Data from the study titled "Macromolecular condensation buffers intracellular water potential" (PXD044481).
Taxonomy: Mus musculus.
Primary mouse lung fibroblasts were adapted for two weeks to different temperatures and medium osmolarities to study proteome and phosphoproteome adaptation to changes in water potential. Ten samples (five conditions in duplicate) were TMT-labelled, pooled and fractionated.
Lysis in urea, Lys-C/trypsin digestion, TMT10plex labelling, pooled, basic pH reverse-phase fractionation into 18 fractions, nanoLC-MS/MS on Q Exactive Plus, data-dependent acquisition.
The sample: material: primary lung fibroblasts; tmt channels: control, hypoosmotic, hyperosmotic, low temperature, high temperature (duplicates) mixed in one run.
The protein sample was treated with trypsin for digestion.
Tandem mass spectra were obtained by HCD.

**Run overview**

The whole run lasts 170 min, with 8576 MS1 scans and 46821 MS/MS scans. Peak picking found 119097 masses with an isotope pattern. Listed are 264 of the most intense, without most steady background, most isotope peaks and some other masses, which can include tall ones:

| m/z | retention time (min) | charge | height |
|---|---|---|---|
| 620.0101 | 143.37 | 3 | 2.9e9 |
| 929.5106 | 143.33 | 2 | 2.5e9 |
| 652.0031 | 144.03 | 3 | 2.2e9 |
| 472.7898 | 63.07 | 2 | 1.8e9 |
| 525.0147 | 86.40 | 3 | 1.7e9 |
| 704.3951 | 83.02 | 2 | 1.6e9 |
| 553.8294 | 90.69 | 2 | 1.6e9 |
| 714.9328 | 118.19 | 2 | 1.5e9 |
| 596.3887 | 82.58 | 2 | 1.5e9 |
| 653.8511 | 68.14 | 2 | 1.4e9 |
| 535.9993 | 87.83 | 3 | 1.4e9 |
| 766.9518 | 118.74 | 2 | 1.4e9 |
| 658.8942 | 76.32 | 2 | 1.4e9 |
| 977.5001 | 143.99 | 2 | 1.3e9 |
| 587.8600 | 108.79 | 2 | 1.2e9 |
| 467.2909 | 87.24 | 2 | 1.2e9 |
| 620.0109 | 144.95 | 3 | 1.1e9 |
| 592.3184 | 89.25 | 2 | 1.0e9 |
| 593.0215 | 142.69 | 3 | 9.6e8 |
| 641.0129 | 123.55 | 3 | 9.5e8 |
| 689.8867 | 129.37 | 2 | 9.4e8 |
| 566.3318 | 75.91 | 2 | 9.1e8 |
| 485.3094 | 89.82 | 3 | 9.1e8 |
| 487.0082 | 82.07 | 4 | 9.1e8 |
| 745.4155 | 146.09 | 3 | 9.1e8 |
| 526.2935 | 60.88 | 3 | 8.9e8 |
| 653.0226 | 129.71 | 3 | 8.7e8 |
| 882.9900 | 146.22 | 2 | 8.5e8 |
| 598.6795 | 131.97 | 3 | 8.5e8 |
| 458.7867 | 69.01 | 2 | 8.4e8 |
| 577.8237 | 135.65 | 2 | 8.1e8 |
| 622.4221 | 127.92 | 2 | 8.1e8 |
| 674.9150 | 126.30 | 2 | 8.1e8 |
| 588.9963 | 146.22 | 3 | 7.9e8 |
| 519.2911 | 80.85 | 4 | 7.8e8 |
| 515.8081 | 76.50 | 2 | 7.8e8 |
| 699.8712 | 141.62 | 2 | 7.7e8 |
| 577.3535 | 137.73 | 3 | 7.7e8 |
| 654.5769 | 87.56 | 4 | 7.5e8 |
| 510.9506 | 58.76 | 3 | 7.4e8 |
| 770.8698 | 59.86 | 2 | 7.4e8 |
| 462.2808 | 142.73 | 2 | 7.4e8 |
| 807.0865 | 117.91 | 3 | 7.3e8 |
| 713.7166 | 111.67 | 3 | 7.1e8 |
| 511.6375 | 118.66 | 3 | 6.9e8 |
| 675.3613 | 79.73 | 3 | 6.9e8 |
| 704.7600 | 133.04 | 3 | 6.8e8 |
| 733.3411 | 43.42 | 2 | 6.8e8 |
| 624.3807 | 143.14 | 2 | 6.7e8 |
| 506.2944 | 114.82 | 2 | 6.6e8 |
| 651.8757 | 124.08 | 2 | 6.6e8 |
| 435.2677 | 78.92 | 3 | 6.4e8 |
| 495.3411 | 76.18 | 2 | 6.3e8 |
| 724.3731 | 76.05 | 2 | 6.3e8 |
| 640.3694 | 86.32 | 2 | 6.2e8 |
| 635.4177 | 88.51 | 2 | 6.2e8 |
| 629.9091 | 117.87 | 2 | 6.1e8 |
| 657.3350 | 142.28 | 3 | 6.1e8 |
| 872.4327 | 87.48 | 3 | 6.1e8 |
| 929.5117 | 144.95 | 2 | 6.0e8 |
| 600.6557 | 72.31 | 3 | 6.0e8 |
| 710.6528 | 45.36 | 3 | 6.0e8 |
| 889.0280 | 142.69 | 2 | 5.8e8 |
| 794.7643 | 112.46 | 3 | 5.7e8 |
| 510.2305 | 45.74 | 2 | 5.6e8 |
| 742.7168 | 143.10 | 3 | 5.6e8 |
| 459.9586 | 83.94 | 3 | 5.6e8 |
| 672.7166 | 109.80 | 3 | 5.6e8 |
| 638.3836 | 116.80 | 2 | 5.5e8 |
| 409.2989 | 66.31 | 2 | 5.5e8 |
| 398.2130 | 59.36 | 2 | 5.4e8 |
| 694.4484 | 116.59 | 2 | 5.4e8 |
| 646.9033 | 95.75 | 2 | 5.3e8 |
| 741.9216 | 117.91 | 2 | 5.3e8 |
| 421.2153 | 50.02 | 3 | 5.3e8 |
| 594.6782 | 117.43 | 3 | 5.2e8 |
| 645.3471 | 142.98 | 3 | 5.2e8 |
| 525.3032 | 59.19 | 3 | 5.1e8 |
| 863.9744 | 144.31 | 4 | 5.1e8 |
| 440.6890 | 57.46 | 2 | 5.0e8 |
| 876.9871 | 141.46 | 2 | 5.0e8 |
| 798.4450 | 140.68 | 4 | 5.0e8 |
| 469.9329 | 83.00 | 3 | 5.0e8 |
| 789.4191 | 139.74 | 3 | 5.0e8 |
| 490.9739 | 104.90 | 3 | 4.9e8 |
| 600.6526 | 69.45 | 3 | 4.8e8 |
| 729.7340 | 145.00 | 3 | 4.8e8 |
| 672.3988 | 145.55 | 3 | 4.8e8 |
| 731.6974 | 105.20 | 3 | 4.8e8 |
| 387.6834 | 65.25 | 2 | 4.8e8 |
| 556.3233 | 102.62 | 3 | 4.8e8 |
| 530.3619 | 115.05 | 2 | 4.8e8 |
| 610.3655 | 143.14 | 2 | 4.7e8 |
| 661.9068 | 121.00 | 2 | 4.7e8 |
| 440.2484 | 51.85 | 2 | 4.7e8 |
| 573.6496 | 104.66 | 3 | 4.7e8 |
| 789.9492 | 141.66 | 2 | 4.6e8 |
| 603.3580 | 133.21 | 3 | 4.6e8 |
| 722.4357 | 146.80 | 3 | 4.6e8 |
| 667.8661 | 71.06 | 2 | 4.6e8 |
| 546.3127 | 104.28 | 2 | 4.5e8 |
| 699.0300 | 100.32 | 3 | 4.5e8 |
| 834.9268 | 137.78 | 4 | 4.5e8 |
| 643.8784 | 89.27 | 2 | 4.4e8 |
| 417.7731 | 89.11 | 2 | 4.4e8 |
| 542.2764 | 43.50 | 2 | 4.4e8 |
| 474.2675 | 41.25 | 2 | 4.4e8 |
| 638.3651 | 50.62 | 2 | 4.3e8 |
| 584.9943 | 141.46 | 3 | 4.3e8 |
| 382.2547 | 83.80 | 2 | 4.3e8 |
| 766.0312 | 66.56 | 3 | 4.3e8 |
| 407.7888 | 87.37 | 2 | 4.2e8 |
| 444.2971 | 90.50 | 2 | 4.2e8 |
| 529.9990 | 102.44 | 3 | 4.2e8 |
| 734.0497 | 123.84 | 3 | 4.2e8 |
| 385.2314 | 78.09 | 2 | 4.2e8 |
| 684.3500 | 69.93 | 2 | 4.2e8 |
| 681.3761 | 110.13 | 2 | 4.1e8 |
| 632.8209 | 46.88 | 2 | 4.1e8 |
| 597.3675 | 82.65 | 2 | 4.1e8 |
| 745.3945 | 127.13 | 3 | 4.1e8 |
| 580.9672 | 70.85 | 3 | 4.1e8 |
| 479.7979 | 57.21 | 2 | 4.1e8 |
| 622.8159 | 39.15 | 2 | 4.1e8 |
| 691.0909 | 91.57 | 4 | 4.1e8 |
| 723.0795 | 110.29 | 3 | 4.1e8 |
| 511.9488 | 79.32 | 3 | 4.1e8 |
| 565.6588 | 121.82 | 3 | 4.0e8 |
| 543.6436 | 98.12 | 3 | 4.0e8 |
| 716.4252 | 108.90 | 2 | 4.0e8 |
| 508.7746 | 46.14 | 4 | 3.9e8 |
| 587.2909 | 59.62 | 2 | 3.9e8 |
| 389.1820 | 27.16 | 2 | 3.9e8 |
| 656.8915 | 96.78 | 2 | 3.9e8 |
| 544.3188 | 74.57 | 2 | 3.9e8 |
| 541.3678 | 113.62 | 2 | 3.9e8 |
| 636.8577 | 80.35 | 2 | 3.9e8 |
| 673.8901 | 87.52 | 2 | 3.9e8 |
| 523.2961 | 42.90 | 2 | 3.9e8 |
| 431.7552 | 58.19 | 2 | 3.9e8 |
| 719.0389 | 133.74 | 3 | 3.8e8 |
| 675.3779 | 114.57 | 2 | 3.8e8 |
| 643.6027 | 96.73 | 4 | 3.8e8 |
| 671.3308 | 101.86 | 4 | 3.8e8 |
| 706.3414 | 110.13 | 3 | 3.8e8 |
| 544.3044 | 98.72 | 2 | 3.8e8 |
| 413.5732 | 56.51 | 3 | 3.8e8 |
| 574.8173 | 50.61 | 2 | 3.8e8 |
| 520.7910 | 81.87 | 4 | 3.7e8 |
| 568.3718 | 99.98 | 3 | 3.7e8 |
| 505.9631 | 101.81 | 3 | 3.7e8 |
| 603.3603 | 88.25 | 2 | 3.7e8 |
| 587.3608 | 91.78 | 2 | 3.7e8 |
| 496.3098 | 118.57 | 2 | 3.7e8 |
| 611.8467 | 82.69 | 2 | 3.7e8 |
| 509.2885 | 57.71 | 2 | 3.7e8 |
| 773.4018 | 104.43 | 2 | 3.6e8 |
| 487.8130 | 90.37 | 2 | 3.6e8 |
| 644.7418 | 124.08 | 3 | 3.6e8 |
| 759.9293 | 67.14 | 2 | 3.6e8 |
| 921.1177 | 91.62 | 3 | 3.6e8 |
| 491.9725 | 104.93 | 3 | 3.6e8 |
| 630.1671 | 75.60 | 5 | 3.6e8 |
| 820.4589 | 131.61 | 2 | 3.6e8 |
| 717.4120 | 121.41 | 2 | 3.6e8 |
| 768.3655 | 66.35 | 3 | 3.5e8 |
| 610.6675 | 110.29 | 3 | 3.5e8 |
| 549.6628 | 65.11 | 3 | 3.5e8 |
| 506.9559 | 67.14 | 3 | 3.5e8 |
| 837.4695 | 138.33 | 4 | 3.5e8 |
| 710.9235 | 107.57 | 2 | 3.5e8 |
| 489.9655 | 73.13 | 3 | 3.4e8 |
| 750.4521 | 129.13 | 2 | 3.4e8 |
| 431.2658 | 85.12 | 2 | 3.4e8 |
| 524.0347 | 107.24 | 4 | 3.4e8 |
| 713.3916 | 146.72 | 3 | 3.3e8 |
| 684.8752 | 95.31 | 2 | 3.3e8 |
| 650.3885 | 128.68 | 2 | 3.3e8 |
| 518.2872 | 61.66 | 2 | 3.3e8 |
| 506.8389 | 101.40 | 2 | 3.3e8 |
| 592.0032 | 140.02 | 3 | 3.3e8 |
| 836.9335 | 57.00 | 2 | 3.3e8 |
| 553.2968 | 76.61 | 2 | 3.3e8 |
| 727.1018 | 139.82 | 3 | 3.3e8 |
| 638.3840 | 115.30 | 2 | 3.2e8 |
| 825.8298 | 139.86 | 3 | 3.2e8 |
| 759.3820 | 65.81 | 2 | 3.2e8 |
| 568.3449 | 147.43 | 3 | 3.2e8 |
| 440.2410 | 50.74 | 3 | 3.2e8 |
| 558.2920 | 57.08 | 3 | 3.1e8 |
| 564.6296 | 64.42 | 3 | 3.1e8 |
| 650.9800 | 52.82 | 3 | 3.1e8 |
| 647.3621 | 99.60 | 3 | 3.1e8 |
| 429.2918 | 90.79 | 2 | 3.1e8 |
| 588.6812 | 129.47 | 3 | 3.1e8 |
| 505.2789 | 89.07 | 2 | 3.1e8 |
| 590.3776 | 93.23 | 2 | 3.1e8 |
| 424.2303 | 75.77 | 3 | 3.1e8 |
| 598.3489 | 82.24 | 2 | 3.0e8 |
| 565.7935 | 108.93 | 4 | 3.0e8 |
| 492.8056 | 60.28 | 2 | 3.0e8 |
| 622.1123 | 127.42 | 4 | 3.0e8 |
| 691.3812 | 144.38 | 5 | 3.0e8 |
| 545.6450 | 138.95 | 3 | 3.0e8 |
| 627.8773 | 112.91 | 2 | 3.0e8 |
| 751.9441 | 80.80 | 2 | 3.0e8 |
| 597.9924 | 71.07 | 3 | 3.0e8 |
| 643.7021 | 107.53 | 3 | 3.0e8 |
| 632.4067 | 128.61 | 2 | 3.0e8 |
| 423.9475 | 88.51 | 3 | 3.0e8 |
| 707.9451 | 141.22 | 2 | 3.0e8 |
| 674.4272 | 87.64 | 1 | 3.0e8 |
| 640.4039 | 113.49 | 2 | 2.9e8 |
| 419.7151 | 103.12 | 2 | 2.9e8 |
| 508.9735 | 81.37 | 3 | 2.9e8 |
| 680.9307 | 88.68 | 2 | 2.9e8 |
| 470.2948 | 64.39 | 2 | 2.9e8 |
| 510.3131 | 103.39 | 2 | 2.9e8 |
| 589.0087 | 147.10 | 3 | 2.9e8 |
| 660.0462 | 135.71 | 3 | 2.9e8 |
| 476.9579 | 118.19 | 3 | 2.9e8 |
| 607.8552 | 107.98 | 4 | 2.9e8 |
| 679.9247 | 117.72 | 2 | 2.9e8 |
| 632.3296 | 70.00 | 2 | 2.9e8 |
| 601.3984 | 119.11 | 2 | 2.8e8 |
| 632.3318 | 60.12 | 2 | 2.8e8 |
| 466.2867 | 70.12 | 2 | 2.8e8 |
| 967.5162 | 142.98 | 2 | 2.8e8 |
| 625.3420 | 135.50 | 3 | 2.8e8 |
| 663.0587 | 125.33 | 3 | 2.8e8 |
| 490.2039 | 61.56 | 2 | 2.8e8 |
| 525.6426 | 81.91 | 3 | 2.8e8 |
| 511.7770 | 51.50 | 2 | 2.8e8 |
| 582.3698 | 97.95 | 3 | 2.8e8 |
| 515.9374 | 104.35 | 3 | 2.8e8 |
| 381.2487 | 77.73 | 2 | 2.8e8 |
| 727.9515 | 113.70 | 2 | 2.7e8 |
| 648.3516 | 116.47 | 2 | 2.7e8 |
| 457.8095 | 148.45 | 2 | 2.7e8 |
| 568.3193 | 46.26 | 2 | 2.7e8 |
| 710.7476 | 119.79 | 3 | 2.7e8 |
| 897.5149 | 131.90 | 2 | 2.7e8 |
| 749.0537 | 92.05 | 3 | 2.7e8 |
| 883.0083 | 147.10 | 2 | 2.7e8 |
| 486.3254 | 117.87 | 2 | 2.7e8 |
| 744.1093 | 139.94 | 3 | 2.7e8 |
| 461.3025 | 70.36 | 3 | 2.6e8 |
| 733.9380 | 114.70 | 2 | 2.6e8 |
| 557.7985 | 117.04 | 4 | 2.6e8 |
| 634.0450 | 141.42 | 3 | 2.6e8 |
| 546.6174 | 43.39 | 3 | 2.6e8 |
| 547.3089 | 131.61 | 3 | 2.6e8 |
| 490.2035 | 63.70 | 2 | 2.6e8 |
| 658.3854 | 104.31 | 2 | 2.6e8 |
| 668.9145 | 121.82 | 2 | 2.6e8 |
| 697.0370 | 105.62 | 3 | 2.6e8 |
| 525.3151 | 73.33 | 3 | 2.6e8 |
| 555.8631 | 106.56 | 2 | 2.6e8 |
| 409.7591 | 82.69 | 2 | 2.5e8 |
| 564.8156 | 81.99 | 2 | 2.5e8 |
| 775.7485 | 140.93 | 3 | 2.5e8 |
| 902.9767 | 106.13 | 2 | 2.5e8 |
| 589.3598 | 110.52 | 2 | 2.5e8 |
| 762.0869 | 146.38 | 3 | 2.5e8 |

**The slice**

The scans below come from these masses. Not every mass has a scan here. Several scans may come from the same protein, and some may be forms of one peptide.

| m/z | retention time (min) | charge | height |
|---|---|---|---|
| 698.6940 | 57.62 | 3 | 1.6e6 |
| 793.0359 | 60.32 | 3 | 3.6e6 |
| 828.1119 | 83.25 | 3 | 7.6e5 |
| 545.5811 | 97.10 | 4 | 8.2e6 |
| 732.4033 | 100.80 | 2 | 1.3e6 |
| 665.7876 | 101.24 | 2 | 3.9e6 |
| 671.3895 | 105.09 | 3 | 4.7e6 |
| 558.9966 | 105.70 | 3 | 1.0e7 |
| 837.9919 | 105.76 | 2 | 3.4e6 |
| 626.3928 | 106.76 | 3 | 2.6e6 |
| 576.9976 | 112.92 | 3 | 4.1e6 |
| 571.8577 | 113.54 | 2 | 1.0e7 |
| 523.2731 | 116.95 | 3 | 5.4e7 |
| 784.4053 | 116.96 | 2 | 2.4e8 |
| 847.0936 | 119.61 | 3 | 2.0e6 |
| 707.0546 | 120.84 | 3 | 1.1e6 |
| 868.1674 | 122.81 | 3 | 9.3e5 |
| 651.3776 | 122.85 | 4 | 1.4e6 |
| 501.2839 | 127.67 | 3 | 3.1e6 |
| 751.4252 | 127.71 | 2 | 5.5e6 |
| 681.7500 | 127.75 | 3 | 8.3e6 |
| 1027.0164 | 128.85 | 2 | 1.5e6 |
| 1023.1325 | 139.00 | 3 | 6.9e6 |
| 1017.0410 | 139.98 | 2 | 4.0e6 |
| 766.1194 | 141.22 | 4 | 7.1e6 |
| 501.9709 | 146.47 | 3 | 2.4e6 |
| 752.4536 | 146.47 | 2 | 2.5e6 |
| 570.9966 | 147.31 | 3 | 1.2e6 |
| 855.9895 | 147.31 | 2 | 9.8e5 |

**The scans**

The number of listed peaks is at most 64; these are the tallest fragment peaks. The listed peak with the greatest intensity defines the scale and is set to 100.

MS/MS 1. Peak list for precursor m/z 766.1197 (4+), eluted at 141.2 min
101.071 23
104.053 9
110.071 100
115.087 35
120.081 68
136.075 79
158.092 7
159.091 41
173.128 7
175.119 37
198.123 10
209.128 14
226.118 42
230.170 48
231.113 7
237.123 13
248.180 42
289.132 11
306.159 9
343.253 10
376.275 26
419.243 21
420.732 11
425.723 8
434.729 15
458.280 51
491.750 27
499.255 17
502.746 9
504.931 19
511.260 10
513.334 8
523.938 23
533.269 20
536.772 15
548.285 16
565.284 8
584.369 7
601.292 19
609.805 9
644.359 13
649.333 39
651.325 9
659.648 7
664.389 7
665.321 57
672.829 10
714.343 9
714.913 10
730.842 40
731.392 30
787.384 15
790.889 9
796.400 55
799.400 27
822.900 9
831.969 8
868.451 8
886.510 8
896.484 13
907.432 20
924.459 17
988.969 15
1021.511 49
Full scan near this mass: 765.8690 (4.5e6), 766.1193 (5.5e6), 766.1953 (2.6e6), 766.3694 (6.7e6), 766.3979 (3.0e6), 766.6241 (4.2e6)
Proposed peptide: [+229.1629]-LDWSHNFTNM[+15.9949]LGYTDPQFTELMR [90%]
Source protein: Citrate synthase, mitochondrial (Cs, Q9CZU6)
Fragment annotation: 101.071 is imm(Q), 104.053 is imm(M), 110.071 is imm(H), 120.081 is imm(F), 136.075 is imm(Y), 158.092 is y1-NH3, 159.091 is imm(W), 175.119 is y1, 198.123 is internal PQ-CO, 226.118 is internal PQ, 230.170 is tag ion, 289.132 is y2-NH3, 306.159 is y2, 343.253 is b1, 419.243 is y3, 425.723 is b5-H2O²⁺, 434.729 is b5²⁺, 458.280 is b2, 491.750 is b6²⁺, 502.746 is y8-NH3²⁺, 511.260 is y8²⁺, 548.285 is y4, 565.284 is b7²⁺, 644.359 is b3, 649.333 is y5, 672.829 is b9²⁺, 731.392 is b4, 796.400 is y6, 868.451 is b5, 907.432 is y7-NH3, 924.459 is y7, 1021.511 is y8

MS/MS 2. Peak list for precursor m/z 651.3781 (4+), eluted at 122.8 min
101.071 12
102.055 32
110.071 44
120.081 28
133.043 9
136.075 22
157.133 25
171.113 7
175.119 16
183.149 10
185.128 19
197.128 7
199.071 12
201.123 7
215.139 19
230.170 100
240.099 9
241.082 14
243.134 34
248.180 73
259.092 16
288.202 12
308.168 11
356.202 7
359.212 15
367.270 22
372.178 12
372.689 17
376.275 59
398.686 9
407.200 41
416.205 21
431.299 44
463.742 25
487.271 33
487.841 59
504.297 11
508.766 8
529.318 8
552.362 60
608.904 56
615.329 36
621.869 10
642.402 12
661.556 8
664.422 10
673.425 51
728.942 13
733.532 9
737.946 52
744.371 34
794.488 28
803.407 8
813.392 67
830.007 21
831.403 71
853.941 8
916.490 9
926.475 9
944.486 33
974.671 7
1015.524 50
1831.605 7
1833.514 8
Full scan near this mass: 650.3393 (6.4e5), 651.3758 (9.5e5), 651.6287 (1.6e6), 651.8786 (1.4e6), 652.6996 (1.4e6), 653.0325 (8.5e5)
Proposed peptide: [+229.1629]-EQQESLALEELELQK[+229.1629]K[+229.1629] [99%]
Source protein: Golgin subfamily A member 4 (Golga4, Q91VW5)
Fragment annotation: 101.071 is imm(Q), 102.055 is imm(E), 157.133 is internal LA-CO, 185.128 is internal LA, 201.123 is internal SL, 215.139 is internal LE-CO, 230.170 is tag ion, 241.082 is internal EE-H2O, 243.134 is internal LE, 259.092 is internal EE, 359.212 is b1, 367.270 is y2²⁺, 372.178 is internal LEE, 376.275 is y1, 431.299 is y3²⁺, 487.271 is b2, 487.841 is y4²⁺, 552.362 is y5²⁺, 608.904 is y6²⁺, 615.329 is b3, 664.422 is y7-H2O²⁺, 673.425 is y7²⁺, 728.942 is y8-H2O²⁺, 733.532 is y2, 737.946 is y8²⁺, 744.371 is b4, 794.488 is y9²⁺, 803.407 is a5, 813.392 is b5-H2O, 830.007 is y10²⁺, 831.403 is b5, 916.490 is a6, 926.475 is b6-H2O, 944.486 is b6, 974.671 is y4, 1015.524 is b7

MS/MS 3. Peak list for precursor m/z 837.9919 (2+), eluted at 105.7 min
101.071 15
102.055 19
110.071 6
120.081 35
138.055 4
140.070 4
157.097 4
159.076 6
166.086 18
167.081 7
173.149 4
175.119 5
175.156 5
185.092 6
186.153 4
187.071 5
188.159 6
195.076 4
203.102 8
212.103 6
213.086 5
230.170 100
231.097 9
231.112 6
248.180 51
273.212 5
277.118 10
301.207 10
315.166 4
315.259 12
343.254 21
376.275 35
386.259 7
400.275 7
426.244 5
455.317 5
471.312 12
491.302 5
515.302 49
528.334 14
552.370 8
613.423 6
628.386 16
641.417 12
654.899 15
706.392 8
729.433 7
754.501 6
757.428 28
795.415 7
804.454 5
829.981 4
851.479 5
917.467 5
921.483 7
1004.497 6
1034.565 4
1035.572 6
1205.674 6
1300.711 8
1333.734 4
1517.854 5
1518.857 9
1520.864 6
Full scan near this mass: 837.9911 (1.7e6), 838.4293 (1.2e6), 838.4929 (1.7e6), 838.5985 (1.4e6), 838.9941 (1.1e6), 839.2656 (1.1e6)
Proposed peptide: [+229.1629]-LQGILSQSQDK[+229.1629] [99%]
Source protein: Golgin subfamily A member 4 (Golga4, Q91VW5)
Fragment annotation: 101.071 is imm(Q), 230.170 is tag ion, 315.259 is a1, 343.254 is b1, 376.275 is y1, 471.312 is b2, 491.302 is y2, 528.334 is b3, 613.423 is a4, 641.417 is b4, 706.392 is y4, 754.501 is b5, 921.483 is y6, 1034.565 is y7

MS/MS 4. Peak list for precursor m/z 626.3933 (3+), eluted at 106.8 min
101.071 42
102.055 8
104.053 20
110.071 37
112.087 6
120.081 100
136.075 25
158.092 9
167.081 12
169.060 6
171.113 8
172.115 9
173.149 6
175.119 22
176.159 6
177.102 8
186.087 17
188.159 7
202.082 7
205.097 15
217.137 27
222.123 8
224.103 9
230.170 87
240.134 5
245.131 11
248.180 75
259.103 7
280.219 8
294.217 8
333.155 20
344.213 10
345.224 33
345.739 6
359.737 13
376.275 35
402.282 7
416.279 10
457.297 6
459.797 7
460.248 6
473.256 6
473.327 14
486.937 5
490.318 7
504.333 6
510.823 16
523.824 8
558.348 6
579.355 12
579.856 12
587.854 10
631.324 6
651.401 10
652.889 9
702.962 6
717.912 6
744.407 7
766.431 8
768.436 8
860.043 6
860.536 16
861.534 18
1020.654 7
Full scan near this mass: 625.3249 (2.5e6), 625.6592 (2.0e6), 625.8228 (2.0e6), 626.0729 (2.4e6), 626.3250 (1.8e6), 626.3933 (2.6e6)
Proposed peptide: [+229.1629]-NETGLLSSIK[+229.1629]K[+229.1629] [90%]
Source protein: CTD small phosphatase-like protein 2 (Ctdspl2, Q8BG15)
Fragment annotation: 102.055 is imm(E), 230.170 is tag ion, 344.213 is b1, 376.275 is y1, 473.256 is b2, 631.324 is b4, 702.962 is y9²⁺, 744.407 is b5

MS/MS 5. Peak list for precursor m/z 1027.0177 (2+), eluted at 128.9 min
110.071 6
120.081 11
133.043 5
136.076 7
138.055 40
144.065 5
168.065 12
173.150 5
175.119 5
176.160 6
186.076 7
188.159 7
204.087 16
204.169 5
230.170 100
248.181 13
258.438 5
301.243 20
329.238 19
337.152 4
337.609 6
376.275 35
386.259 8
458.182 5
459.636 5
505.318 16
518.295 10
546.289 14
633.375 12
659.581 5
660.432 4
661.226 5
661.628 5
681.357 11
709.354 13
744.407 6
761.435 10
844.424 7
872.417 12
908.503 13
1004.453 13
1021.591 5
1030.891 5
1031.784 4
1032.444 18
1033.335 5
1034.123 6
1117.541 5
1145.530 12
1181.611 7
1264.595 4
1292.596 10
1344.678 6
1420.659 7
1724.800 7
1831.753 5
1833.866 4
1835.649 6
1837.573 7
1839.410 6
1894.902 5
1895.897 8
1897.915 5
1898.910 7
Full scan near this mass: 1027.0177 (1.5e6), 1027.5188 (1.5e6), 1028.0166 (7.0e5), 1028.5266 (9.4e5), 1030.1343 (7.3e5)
Proposed peptide: [+229.1629]-VGC[+57.0215]YYC[+57.0215]LFQQEK[+229.1629] [99%]
Source protein: Protein Njmu-R1 (Q9CYI0)
Fragment annotation: 120.081 is imm(F), 133.043 is imm(C(cam)), 136.076 is imm(Y), 230.170 is tag ion, 301.243 is a1, 329.238 is b1, 376.275 is y1, 386.259 is b2, 505.318 is y2, 518.295 is a3, 546.289 is b3, 633.375 is y3, 681.357 is a4, 709.354 is b4, 744.407 is y4-NH3, 761.435 is y4, 844.424 is a5, 872.417 is b5, 908.503 is y5, 1004.453 is a6, 1021.591 is y6, 1032.444 is b6, 1117.541 is a7, 1145.530 is b7, 1181.611 is y7, 1292.596 is b8, 1344.678 is y8, 1420.659 is b9, 1724.800 is y11

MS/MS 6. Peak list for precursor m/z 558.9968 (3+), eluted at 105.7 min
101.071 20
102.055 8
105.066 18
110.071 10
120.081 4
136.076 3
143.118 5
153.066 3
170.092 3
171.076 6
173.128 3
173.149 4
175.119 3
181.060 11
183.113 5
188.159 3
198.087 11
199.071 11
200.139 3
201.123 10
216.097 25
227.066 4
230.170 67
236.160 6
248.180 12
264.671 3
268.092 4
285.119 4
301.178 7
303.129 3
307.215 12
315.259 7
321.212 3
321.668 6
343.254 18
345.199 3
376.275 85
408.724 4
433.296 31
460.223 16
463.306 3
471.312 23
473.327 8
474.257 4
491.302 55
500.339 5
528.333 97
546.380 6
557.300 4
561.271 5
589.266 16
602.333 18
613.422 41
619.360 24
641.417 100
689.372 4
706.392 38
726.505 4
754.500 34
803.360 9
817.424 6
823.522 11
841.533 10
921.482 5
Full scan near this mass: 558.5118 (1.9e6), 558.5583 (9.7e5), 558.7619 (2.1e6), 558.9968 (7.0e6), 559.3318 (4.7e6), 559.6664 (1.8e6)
The same neutral mass as scan 3, at another charge and at about the same time. Shared peaks include scan 3's b2, b3, b4, b5, y1, y2, y4 and y6.
Proposed peptide: [+229.1629]-LQGILSQSQDK[+229.1629] [99%]
Source protein: Golgin subfamily A member 4 (Golga4, Q91VW5)
Fragment annotation: 101.071 is imm(Q), 173.128 is internal LS-CO, 183.113 is internal LS-H2O, 198.087 is internal SQ-H2O, 201.123 is internal LS, 216.097 is internal SQ, 230.170 is tag ion, 285.119 is internal SQS-H2O, 301.178 is y3-H2O²⁺, 303.129 is internal SQS, 315.259 is a1, 343.254 is b1, 376.275 is y1, 408.724 is y5-H2O²⁺, 471.312 is b2, 491.302 is y2, 500.339 is a3, 528.333 is b3, 602.333 is y3-NH3, 613.422 is a4, 619.360 is y3, 641.417 is b4, 689.372 is y4-NH3, 706.392 is y4, 726.505 is a5, 754.500 is b5, 817.424 is y5-NH3, 823.522 is b6-H2O, 841.533 is b6, 921.482 is y6

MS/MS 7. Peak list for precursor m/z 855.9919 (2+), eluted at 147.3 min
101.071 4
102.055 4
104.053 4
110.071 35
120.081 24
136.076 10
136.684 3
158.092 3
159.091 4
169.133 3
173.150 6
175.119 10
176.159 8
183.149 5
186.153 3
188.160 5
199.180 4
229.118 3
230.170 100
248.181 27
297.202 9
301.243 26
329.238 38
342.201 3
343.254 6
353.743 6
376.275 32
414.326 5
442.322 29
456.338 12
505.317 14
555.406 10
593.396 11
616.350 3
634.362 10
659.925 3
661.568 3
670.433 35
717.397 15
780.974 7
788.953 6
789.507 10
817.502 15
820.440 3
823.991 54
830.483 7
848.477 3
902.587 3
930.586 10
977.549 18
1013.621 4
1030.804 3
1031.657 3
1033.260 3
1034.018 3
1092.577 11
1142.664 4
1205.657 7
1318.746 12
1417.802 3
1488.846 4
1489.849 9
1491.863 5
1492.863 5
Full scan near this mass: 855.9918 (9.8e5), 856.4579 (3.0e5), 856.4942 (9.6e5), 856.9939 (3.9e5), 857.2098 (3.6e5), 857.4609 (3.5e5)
Proposed peptide: [+229.1629]-VLLDFLM[+15.9949]EEK[+229.1629] [99%]
Source protein: Gamma-tubulin complex component 2 (Tubgcp2, Q921G8)
Fragment annotation: 102.055 is imm(E), 104.053 is imm(M), 120.081 is imm(F), 230.170 is tag ion, 301.243 is a1, 329.238 is b1, 342.201 is internal LLD, 376.275 is y1, 414.326 is a2, 442.322 is b2, 505.317 is y2, 555.406 is b3, 616.350 is y3-H2O, 634.362 is y3, 670.433 is b4, 717.397 is y4-CH4SO, 789.507 is a5, 817.502 is b5, 823.991 is p-CH4SO²⁺, 830.483 is y5-CH4SO, 902.587 is a6, 930.586 is b6, 977.549 is y6-CH4SO, 1013.621 is b7-CH4SO, 1092.577 is y7-CH4SO, 1142.664 is b8-CH4SO, 1205.657 is y8-CH4SO, 1318.746 is y9-CH4SO

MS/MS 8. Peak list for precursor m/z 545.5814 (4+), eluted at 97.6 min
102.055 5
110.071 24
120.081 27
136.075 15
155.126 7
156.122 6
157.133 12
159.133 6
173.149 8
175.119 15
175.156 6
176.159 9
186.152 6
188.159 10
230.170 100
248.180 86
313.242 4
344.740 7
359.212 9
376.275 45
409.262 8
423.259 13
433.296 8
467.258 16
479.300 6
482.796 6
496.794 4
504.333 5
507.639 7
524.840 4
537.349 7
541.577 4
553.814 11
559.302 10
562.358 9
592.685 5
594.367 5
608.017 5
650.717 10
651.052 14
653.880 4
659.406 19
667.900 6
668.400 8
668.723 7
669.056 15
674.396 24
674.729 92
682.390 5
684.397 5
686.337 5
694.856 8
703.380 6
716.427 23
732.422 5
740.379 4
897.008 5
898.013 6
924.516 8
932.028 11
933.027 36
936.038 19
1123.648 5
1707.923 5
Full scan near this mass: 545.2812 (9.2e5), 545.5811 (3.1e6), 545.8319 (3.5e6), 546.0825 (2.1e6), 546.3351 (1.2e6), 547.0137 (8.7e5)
Proposed peptide: [+229.1629]-EK[+229.1629]EFNK[+229.1629]GPWK[+229.1629] [99%]
Source protein: DNA damage-binding protein 1 (Ddb1, Q3U1J4)
Fragment annotation: 102.055 is imm(E), 120.081 is imm(F), 230.170 is tag ion, 359.212 is b1, 376.275 is y1, 423.259 is b3²⁺, 496.794 is b4²⁺, 507.639 is b7³⁺, 537.349 is y5²⁺, 553.814 is b5²⁺, 562.358 is y2, 594.367 is y6²⁺, 659.406 is y3, 667.900 is y7²⁺, 668.400 is y7²⁺ 13C, 716.427 is y4, 732.422 is y8²⁺

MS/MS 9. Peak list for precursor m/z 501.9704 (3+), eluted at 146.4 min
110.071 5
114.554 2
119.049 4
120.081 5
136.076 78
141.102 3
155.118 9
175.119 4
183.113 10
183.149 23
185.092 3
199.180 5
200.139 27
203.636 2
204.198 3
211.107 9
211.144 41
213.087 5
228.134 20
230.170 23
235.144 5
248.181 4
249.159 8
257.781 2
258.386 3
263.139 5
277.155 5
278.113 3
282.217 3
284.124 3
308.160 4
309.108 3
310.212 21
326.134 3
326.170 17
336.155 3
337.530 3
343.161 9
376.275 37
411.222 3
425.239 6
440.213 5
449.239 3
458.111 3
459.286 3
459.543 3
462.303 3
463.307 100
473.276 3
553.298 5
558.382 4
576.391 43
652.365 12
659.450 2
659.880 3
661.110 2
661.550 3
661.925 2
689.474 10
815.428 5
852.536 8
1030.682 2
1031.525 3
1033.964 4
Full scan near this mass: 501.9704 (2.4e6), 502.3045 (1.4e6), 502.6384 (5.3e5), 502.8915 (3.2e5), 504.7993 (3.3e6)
Proposed peptide: NLDPLVYLLSK[+229.1629] [99%]
Source protein: Gamma-tubulin complex component 2 (Tubgcp2, Q921G8)
Fragment annotation: 136.076 is imm(Y), 183.149 is internal PL-CO, 185.092 is internal DP-CO, 200.139 is a2, 211.107 is b2-NH3, 211.144 is internal PL, 213.087 is internal DP, 228.134 is b2, 230.170 is tag ion, 235.144 is internal VY-CO, 249.159 is internal YL-CO, 263.139 is internal VY, 277.155 is internal YL, 310.212 is internal PLV, 326.134 is b3-NH3, 326.170 is internal LDP, 343.161 is b3, 376.275 is y1, 425.239 is internal DPLV, 440.213 is b4, 463.307 is y2, 473.276 is internal PLVY, 553.298 is b5, 558.382 is y3-H2O, 576.391 is y3, 652.365 is b6, 689.474 is y4, 815.428 is b7, 852.536 is y5

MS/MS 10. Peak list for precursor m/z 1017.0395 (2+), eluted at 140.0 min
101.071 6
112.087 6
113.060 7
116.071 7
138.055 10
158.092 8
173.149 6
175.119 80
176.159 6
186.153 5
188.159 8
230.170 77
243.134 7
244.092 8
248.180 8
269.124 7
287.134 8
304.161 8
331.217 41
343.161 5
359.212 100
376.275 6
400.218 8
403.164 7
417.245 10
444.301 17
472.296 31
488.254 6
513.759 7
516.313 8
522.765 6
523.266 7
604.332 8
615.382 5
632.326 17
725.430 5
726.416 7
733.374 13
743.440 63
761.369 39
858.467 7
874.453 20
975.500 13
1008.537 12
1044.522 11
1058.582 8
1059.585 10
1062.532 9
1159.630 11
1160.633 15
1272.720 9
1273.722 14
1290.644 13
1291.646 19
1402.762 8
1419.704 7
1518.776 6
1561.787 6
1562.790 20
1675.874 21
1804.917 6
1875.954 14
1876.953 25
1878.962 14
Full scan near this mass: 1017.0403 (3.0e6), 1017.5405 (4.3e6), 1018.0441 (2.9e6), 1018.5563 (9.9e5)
Proposed peptide: [+229.1629]-EIC[+57.0215]ELTSIDQVVLER [99%]
Source protein: Unconventional myosin-Ib (Myo1b, P46735)
Fragment annotation: 101.071 is imm(Q), 112.087 is imm(R-NH3), 158.092 is y1-NH3, 175.119 is y1, 230.170 is tag ion, 243.134 is internal EL, 244.092 is internal DQ, 287.134 is y2-NH3, 304.161 is y2, 331.217 is a1, 343.161 is internal DQV, 359.212 is b1, 400.218 is y3-NH3, 403.164 is internal IC[+57.0215]E, 417.245 is y3, 444.301 is a2, 472.296 is b2, 516.313 is y4, 604.332 is a3, 615.382 is y5, 632.326 is b3, 725.430 is y6-H2O, 726.416 is y6-NH3, 733.374 is a4, 743.440 is y6, 761.369 is b4, 858.467 is y7, 874.453 is b5, 975.500 is b6, 1008.537 is p-NH3²⁺, 1044.522 is b7-H2O, 1058.582 is y9, 1059.585 is y9 13C, 1062.532 is b7, 1159.630 is y10, 1160.633 is y10 13C, 1272.720 is y11, 1290.644 is b9, 1291.646 is b9 13C, 1561.787 is y13

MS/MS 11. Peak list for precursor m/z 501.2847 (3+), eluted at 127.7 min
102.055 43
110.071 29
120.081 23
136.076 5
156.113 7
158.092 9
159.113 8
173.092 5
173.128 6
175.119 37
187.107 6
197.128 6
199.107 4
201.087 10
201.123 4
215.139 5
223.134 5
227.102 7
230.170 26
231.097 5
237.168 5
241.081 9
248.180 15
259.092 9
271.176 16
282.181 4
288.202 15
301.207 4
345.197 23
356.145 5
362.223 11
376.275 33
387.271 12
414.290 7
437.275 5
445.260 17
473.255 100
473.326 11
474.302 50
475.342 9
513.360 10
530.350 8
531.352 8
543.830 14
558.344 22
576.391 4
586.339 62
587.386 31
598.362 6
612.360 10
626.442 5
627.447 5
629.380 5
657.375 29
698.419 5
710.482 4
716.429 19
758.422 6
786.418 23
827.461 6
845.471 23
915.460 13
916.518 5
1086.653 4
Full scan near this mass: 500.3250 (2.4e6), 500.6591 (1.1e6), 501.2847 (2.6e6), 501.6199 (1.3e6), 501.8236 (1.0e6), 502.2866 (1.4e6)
Proposed peptide: [+229.1629]-DQLAEELSVLR [99%]
Source protein: Golgin subfamily A member 4 (Golga4, Q91VW5)
Fragment annotation: 102.055 is imm(E), 158.092 is y1-NH3, 159.113 is internal SV-CO, 173.092 is internal AE-CO, 173.128 is internal LS-CO, 175.119 is y1, 187.107 is internal SV, 201.087 is internal AE, 201.123 is internal LS, 230.170 is tag ion, 231.097 is internal EE-CO, 241.081 is internal EE-H2O, 259.092 is internal EE, 271.176 is y2-NH3, 288.202 is y2, 345.197 is b1, 387.271 is y3, 445.260 is a2, 473.255 is b2, 474.302 is y4, 558.344 is a3, 586.339 is b3, 587.386 is y5, 629.380 is a4, 657.375 is b4, 698.419 is y6-H2O, 716.429 is y6, 758.422 is a5, 786.418 is b5, 827.461 is y7-H2O, 845.471 is y7, 915.460 is b6

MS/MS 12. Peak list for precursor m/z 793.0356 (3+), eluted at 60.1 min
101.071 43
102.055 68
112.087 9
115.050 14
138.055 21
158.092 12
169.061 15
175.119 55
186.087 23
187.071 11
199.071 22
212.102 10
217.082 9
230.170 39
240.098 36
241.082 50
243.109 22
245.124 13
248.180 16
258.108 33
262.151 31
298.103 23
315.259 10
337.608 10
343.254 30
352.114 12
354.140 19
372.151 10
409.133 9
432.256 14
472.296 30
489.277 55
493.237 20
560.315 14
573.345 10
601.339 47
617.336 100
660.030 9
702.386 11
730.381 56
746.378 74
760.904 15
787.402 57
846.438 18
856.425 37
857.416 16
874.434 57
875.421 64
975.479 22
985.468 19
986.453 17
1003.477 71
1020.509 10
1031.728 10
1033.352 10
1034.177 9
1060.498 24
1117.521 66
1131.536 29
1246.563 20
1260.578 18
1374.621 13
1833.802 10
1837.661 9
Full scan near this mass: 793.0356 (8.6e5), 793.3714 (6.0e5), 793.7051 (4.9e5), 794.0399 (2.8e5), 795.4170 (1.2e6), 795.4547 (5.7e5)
Proposed peptide: [+229.1629]-IEEEGSEQEGGQEEGAGGLSR [99%]
Source protein: KN motif and ankyrin repeat domain-containing protein 4 (Kank4, Q6P9J5)
Fragment annotation: 101.071 is imm(Q), 102.055 is imm(E), 112.087 is imm(R-NH3), 115.050 is internal GG, 158.092 is y1-NH3, 169.061 is internal EG-H2O, 175.119 is y1, 186.087 is internal GQ, 187.071 is internal EG, 199.071 is internal SE-H2O, 217.082 is internal SE, 230.170 is tag ion, 240.098 is internal EQ-H2O, 243.109 is internal GGQ, 245.124 is y2-NH3, 258.108 is internal EQ, 262.151 is y2, 315.259 is a1, 343.254 is b1, 372.151 is internal QEGG, 432.256 is y4, 472.296 is b2, 489.277 is y5, 493.237 is y10-H2O²⁺, 560.315 is y6, 573.345 is a3, 601.339 is b3, 617.336 is y7, 702.386 is a4, 730.381 is b4, 746.378 is y8, 787.402 is b5, 846.438 is a6, 856.425 is b6-H2O, 857.416 is y9-H2O, 874.434 is b6, 875.421 is y9, 975.479 is a7, 985.468 is b7-H2O, 986.453 is y10-NH3, 1003.477 is b7, 1060.498 is y11, 1117.521 is y12, 1131.536 is b8, 1246.563 is y13, 1260.578 is b9, 1374.621 is b11

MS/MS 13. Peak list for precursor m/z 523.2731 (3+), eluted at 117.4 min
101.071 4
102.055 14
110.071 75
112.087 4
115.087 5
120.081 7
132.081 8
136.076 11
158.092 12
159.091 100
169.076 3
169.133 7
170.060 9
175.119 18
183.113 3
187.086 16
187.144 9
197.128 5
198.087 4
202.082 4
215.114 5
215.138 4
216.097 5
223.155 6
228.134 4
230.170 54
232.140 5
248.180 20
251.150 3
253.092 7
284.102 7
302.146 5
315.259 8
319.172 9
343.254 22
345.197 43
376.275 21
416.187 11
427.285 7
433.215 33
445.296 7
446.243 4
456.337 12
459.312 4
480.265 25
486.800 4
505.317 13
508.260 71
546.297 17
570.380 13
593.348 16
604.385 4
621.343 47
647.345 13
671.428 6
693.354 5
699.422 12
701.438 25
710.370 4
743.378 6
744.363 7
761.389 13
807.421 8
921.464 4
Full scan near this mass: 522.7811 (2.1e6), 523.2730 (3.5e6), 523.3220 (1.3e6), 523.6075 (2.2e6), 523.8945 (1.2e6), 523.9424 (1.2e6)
Proposed peptide: [+229.1629]-DYIWNTLNSGR [99%]
Source protein: Citrate synthase, mitochondrial (Cs, Q9CZU6)
Fragment annotation: 112.087 is imm(R-NH3), 136.076 is imm(Y), 158.092 is y1-NH3, 159.091 is imm(W), 175.119 is y1, 187.144 is internal TL-CO, 197.128 is internal TL-H2O, 198.087 is internal NT-H2O, 202.082 is internal NS, 215.114 is y2-NH3, 215.138 is internal TL, 216.097 is internal NT, 228.134 is internal LN, 230.170 is tag ion, 232.140 is y2, 302.146 is y3-NH3, 319.172 is y3, 345.197 is b1, 416.187 is y4-NH3, 433.215 is y4, 480.265 is a2, 508.260 is b2, 546.297 is y5, 593.348 is a3, 621.343 is b3, 647.345 is y6, 743.378 is y7-H2O, 744.363 is y7-NH3, 761.389 is y7, 807.421 is b4, 921.464 is b5

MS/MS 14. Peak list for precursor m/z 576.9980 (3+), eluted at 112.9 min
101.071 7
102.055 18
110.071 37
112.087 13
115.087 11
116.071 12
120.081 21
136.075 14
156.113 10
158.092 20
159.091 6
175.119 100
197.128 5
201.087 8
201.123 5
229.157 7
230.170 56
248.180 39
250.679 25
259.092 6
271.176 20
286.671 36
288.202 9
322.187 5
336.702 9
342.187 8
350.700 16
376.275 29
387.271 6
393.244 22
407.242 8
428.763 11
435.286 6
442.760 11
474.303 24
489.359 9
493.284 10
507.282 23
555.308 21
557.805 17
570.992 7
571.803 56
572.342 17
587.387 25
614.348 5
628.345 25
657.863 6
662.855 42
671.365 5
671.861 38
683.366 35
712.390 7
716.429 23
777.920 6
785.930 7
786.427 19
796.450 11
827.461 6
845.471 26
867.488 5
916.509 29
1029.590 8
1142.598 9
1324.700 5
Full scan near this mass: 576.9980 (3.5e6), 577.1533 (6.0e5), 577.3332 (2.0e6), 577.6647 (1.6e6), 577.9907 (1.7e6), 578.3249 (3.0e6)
Against scan 11, this peptide measures about 227.14 Da heavier. Shared peaks include that scan's y1, y2, y3, y4, y5, y6 and y7. Shifted by that mass: that scan's b6 to 1142.598 (b8 here).
Proposed peptide: [+229.1629]-ARDQLAEELSVLR [99%]
Source protein: Golgin subfamily A member 4 (Golga4, Q91VW5)
Fragment annotation: 101.071 is imm(Q), 102.055 is imm(E), 112.087 is imm(R-NH3), 158.092 is y1-NH3, 175.119 is y1, 201.087 is internal AE, 201.123 is internal LS, 229.157 is b2²⁺, 230.170 is tag ion, 259.092 is internal EE, 271.176 is y2-NH3, 286.671 is b3²⁺, 288.202 is y2, 342.187 is b4-NH3²⁺, 350.700 is b4²⁺, 387.271 is y3, 407.242 is b5²⁺, 442.760 is b6²⁺, 474.303 is y4, 507.282 is b7²⁺, 555.308 is b3-NH3, 570.992 is p-H2O³⁺, 571.803 is b8²⁺, 587.387 is y5, 628.345 is b9²⁺, 662.855 is b10-H2O²⁺, 671.861 is b10²⁺, 683.366 is b4-NH3, 712.390 is b11-H2O²⁺, 716.429 is y6, 796.450 is b5-NH3, 827.461 is y7-H2O, 845.471 is y7, 867.488 is b6-NH3, 916.509 is y8, 1029.590 is y9, 1142.598 is b8, 1324.700 is b10-H2O

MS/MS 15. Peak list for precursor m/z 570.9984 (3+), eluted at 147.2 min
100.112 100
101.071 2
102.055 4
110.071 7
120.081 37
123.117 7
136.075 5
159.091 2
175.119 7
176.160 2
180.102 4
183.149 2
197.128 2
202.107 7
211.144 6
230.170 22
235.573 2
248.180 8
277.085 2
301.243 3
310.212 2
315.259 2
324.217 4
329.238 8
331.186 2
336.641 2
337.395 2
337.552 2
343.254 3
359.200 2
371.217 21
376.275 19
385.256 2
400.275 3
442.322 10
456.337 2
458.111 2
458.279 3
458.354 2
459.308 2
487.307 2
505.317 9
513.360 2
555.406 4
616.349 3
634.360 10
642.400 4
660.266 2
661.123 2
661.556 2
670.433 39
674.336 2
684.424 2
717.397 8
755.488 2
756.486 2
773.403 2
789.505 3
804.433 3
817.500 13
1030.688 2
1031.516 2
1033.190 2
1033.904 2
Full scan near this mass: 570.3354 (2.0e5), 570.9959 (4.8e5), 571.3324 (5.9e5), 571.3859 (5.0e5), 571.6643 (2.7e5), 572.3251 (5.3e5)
Same neutral mass as scan 7, at another charge and at about the same time. Shared peaks include that scan's b1, b2, b3, b4, b5, y1, y2 and y3.
Proposed peptide: [+229.1629]-VLLDFLM[+15.9949]EEK[+229.1629] [99%]
Source protein: Gamma-tubulin complex component 2 (Tubgcp2, Q921G8)
Fragment annotation: 102.055 is imm(E), 120.081 is imm(F), 230.170 is tag ion, 301.243 is a1, 329.238 is b1, 376.275 is y1, 442.322 is b2, 487.307 is y2-H2O, 505.317 is y2, 555.406 is b3, 616.349 is y3-H2O, 634.360 is y3, 670.433 is b4, 717.397 is y4-CH4SO, 789.505 is a5, 817.500 is b5

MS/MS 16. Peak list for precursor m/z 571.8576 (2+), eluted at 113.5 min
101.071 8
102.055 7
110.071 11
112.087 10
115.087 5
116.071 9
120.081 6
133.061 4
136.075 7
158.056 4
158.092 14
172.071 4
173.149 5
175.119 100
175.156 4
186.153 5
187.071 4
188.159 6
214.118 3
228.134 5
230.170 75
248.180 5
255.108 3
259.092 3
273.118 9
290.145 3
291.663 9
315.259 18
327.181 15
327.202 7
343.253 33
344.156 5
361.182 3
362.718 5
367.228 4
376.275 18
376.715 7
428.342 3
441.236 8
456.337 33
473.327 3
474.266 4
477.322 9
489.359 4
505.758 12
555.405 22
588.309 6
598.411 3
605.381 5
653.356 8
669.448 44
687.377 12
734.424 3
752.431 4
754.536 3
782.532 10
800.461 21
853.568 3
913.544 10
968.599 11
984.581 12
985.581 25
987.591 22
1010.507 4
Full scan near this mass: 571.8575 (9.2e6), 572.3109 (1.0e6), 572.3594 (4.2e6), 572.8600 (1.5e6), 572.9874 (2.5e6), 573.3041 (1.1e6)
Proposed peptide: [+229.1629]-LLVNLADR [99%]
Source protein: KN motif and ankyrin repeat domain-containing protein 4 (Kank4, Q6P9J5)
Fragment annotation: 112.087 is imm(R-NH3), 158.092 is y1-NH3, 175.119 is y1, 187.071 is internal AD, 214.118 is internal VN, 228.134 is internal NL, 230.170 is tag ion, 273.118 is y2-NH3, 290.145 is y2, 315.259 is a1, 327.202 is internal LVN, 343.253 is b1, 344.156 is y3-NH3, 361.182 is y3, 428.342 is a2, 456.337 is b2, 474.266 is y4, 555.405 is b3, 588.309 is y5, 669.448 is b4, 687.377 is y6, 754.536 is a5, 782.532 is b5, 800.461 is y7, 853.568 is b6, 968.599 is b7

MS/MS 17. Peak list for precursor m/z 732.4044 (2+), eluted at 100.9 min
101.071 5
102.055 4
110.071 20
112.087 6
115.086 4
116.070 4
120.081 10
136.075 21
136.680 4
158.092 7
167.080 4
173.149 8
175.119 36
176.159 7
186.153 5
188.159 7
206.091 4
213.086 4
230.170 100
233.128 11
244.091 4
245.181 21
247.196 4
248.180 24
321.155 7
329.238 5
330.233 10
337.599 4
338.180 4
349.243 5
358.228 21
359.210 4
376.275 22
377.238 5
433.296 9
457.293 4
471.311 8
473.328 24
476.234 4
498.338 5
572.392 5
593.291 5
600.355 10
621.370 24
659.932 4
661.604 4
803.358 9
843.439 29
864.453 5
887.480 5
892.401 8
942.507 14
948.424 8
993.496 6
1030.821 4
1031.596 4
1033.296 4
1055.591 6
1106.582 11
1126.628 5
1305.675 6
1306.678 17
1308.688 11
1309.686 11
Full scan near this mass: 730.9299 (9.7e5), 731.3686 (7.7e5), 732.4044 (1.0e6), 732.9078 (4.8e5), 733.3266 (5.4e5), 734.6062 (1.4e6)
Proposed peptide: [+229.1629]-QLEQDVLAYR [99%]
Source protein: CDK5 regulatory subunit-associated protein 2 (Cdk5rap2, Q8K389)
Fragment annotation: 101.071 is imm(Q), 102.055 is imm(E), 112.087 is imm(R-NH3), 136.075 is imm(Y), 158.092 is y1-NH3, 175.119 is y1, 230.170 is tag ion, 321.155 is y2-NH3, 330.233 is a1, 338.180 is y2, 358.228 is b1, 471.311 is b2, 600.355 is b3, 621.370 is y5, 843.439 is b5, 864.453 is y7, 942.507 is b6, 993.496 is y8, 1055.591 is b7, 1106.582 is y9, 1126.628 is b8

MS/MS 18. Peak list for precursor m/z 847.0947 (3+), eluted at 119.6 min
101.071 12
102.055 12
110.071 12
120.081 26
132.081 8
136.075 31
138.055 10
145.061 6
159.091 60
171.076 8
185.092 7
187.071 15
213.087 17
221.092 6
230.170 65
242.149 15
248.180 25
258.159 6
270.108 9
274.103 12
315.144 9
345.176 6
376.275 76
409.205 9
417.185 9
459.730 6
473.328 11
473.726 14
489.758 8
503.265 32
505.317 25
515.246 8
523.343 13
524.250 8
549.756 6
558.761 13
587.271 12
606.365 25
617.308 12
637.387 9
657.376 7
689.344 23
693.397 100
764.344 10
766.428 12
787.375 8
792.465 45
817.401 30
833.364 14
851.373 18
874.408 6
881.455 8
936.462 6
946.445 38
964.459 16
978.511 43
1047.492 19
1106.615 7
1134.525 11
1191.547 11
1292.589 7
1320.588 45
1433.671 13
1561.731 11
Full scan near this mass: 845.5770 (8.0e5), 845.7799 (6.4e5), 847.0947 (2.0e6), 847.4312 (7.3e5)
Proposed peptide: [+229.1629]-SGEWQETSGEIQWVSTEK[+229.1629] [99%]
Source protein: Wings apart-like protein homolog (Wapl, Q65Z40)
Fragment annotation: 101.071 is imm(Q), 102.055 is imm(E), 145.061 is internal SG, 159.091 is imm(W), 187.071 is internal GE, 230.170 is tag ion, 242.149 is internal IQ, 274.103 is internal SGE, 315.144 is internal WQ, 376.275 is y1, 503.265 is b3, 505.317 is y2, 606.365 is y3, 689.344 is b4, 693.397 is y4, 792.465 is y5, 817.401 is b5, 946.445 is b6, 1047.492 is b7, 1134.525 is b8, 1191.547 is b9, 1292.589 is a10, 1320.588 is b10, 1433.671 is b11, 1561.731 is b12

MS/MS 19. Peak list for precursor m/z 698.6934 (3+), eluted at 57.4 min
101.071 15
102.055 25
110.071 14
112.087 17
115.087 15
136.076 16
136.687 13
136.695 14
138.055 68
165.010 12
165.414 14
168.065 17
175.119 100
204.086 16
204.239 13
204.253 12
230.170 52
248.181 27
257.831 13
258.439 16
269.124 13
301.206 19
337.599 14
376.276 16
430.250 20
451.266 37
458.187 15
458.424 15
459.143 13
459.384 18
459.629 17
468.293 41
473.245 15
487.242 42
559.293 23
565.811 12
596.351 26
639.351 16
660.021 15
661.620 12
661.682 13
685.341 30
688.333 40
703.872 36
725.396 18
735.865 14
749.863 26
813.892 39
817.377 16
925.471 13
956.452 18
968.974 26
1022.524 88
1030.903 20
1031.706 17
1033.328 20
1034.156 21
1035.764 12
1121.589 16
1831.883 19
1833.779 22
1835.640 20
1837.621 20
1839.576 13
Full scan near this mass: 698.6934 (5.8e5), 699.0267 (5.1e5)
Proposed peptide: [+229.1629]-AEEEERVPAEEQPPVR [99%]
Source protein: Activating transcription factor 7-interacting protein 1 (Atf7ip, Q7TT18)
Fragment annotation: 101.071 is imm(Q), 102.055 is imm(E), 112.087 is imm(R-NH3), 175.119 is y1, 230.170 is tag ion, 301.206 is b1, 430.250 is b2, 451.266 is y4-NH3, 458.187 is internal AEEQ, 468.293 is y4, 487.242 is b6²⁺, 559.293 is b3, 596.351 is y5, 639.351 is y11²⁺, 685.341 is b10²⁺, 688.333 is b4, 703.872 is y12²⁺, 725.396 is y6, 749.863 is b11²⁺, 813.892 is b12²⁺, 817.377 is b5, 925.471 is y8, 956.452 is b6-NH3, 1022.524 is y9, 1121.589 is y10

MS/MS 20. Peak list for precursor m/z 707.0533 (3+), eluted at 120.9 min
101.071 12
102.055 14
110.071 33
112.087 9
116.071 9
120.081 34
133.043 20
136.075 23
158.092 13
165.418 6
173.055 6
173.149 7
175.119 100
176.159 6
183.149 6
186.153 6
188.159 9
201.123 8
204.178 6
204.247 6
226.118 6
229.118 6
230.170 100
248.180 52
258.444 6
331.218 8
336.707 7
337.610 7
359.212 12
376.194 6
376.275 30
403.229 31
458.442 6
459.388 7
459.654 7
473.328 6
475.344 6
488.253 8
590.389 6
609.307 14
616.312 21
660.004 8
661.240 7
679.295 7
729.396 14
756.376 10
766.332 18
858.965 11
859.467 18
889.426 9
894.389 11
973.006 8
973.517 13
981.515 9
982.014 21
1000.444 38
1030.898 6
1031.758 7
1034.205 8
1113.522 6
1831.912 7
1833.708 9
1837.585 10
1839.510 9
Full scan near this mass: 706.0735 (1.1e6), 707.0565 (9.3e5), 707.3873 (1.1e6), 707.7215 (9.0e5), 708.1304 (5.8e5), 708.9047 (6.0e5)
Proposed peptide: [+229.1629]-EEQIC[+57.0215]LLK[+229.1629]EDLDR [99%]
Source protein: Golgin subfamily A member 4 (Golga4, Q91VW5)
Fragment annotation: 101.071 is imm(Q), 102.055 is imm(E), 112.087 is imm(R-NH3), 133.043 is imm(C(cam)), 158.092 is y1-NH3, 175.119 is y1, 230.170 is tag ion, 331.218 is a1, 359.212 is b1, 403.229 is y3, 488.253 is b2, 616.312 is b3, 729.396 is b4, 858.965 is b10²⁺, 859.467 is b10²⁺ 13C, 889.426 is b5

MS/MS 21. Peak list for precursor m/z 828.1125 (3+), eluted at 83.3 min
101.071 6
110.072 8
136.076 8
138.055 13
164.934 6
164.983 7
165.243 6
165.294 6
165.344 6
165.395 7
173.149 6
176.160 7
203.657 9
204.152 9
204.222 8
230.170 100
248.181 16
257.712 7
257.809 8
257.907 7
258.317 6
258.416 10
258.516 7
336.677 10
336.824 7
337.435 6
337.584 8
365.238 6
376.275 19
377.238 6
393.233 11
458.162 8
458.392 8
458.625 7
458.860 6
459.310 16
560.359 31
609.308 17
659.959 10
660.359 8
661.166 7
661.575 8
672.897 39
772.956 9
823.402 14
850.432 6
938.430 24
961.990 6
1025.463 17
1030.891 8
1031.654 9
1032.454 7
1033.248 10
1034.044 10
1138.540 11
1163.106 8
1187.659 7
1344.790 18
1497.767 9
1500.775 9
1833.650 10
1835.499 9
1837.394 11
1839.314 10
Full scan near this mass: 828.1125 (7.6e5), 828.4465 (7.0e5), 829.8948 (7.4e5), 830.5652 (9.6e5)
Proposed peptide: [+229.1629]-YSEVDDSLPSGGEK[+229.1629]PSK[+229.1629] [99%]
Source protein: CTD small phosphatase-like protein 2 (Ctdspl2, Q8BG15)
Fragment annotation: 136.076 is imm(Y), 230.170 is tag ion, 365.238 is a1, 376.275 is y1, 393.233 is b1, 459.310 is y4²⁺, 560.359 is y3, 609.308 is b3, 672.897 is y9²⁺, 772.956 is y11²⁺, 823.402 is b5, 938.430 is b6, 961.990 is b14²⁺, 1025.463 is b7, 1138.540 is b8, 1344.790 is y9

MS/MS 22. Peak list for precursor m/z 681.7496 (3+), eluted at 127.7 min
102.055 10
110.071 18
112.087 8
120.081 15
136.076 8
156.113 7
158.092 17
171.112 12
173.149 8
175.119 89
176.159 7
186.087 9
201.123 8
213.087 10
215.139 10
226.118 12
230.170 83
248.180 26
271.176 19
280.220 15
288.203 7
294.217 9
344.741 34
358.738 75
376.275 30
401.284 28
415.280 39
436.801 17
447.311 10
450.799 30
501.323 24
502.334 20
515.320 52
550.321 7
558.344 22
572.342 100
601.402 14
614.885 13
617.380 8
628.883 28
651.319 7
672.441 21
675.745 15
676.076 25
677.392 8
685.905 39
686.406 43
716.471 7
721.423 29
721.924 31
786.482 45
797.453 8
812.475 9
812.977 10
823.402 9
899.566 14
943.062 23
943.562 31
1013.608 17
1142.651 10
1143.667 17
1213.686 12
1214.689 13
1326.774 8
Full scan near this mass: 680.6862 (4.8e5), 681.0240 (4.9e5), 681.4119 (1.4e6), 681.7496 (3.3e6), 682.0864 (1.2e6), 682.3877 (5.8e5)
Proposed peptide: [+229.1629]-K[+229.1629]ELAENINAVTLLR via the M+1 peak [99%]
Source protein: Golgin subfamily A member 4 (Golga4, Q91VW5)
Fragment annotation: 102.055 is imm(E), 112.087 is imm(R-NH3), 158.092 is y1-NH3, 171.112 is internal AV, 175.119 is y1, 186.087 is internal NA, 201.123 is internal VT, 215.139 is internal TL, 230.170 is tag ion, 271.176 is y2-NH3, 288.203 is y2, 294.217 is b1²⁺, 358.738 is b2²⁺, 401.284 is y3, 415.280 is b3²⁺, 450.799 is b4²⁺, 502.334 is y4, 515.320 is b5²⁺, 572.342 is b6²⁺, 601.402 is y5, 628.883 is b7²⁺, 672.441 is y6, 675.745 is p-NH3³⁺, 676.076 is p-NH3³⁺ 13C, 677.392 is b8-NH3²⁺, 685.905 is b8²⁺, 686.406 is b8²⁺ 13C, 716.471 is b2, 721.423 is b9²⁺, 721.924 is b9²⁺ 13C, 786.482 is y7, 812.475 is b11-H2O²⁺, 812.977 is b11-H2O²⁺ 13C, 899.566 is y8, 1013.608 is y9, 1142.651 is y10, 1143.667 is b6, 1213.686 is y11, 1214.689 is y11 13C, 1326.774 is y12

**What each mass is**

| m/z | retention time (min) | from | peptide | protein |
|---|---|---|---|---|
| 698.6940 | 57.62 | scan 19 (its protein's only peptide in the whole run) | [+229.1629]-AEEEERVPAEEQPPVR | Atf7ip (rests on one peptide) |
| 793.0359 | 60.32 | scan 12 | [+229.1629]-IEEEGSEQEGGQEEGAGGLSR | Kank4 |
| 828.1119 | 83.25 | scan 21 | [+229.1629]-YSEVDDSLPSGGEK[+229.1629]PSK[+229.1629] | Ctdspl2 |
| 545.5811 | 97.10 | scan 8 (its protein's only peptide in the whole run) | [+229.1629]-EK[+229.1629]EFNK[+229.1629]GPWK[+229.1629] | Ddb1 (rests on one peptide) |
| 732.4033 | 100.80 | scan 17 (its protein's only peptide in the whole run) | [+229.1629]-QLEQDVLAYR | Cdk5rap2 (rests on one peptide) |
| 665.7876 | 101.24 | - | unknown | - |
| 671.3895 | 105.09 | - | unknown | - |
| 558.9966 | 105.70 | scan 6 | [+229.1629]-LQGILSQSQDK[+229.1629] | Golga4 |
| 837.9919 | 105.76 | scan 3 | [+229.1629]-LQGILSQSQDK[+229.1629] | Golga4 |
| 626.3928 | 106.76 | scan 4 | [+229.1629]-NETGLLSSIK[+229.1629]K[+229.1629] | Ctdspl2 |
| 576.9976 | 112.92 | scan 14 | [+229.1629]-ARDQLAEELSVLR | Golga4 |
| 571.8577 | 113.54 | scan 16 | [+229.1629]-LLVNLADR | Kank4 |
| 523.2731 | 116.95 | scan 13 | [+229.1629]-DYIWNTLNSGR | Cs |
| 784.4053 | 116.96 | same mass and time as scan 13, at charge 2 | [+229.1629]-DYIWNTLNSGR | Cs |
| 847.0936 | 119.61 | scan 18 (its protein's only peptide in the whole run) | [+229.1629]-SGEWQETSGEIQWVSTEK[+229.1629] | Wapl (rests on one peptide) |
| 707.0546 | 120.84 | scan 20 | [+229.1629]-EEQIC[+57.0215]LLK[+229.1629]EDLDR | Golga4 |
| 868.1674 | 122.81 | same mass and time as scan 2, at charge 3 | [+229.1629]-EQQESLALEELELQK[+229.1629]K[+229.1629] | Golga4 |
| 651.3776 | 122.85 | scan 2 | [+229.1629]-EQQESLALEELELQK[+229.1629]K[+229.1629] | Golga4 |
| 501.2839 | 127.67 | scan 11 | [+229.1629]-DQLAEELSVLR | Golga4 |
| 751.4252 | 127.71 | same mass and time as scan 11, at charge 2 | [+229.1629]-DQLAEELSVLR | Golga4 |
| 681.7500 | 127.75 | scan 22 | [+229.1629]-K[+229.1629]ELAENINAVTLLR via the M+1 peak | Golga4 |
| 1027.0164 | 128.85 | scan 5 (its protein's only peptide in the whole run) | [+229.1629]-VGC[+57.0215]YYC[+57.0215]LFQQEK[+229.1629] | Protein Njmu-R1 (Q9CYI0) (rests on one peptide) |
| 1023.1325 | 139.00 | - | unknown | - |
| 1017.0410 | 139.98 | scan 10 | [+229.1629]-EIC[+57.0215]ELTSIDQVVLER | Myo1b |
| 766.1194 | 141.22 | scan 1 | [+229.1629]-LDWSHNFTNM[+15.9949]LGYTDPQFTELMR | Cs |
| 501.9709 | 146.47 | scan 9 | NLDPLVYLLSK[+229.1629] | Tubgcp2 |
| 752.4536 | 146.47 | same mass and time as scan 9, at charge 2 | NLDPLVYLLSK[+229.1629] | Tubgcp2 |
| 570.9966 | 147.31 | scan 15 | [+229.1629]-VLLDFLM[+15.9949]EEK[+229.1629] | Tubgcp2 |
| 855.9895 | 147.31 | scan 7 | [+229.1629]-VLLDFLM[+15.9949]EEK[+229.1629] | Tubgcp2 |

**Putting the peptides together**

- Scans 1 and 13: 2 peptides of Citrate synthase, mitochondrial (Cs, Q9CZU6). These scans cover residues 234-256 and 330-340 of its 464 residues.
- Scans 2, 3, 6, 11, 14, 20 and 22: 6 peptides of Golgin subfamily A member 4 (Golga4, Q91VW5). These scans cover residues 195-205, 550-565, 719-731, 1361-1374 and 1493-1505 of its 2238 residues.
- Scans 4 and 21: 2 peptides of CTD small phosphatase-like protein 2 (Ctdspl2, Q8BG15). These scans cover residues 27-54 of its 465 residues.
- Scans 7, 9 and 15: 2 peptides of Gamma-tubulin complex component 2 (Tubgcp2, Q921G8). These scans cover residues 77-87 and 498-507 of its 905 residues.
- Scans 12 and 16: 2 peptides of KN motif and ankyrin repeat domain-containing protein 4 (Kank4, Q6P9J5). These scans cover residues 504-524 and 830-837 of its 1016 residues.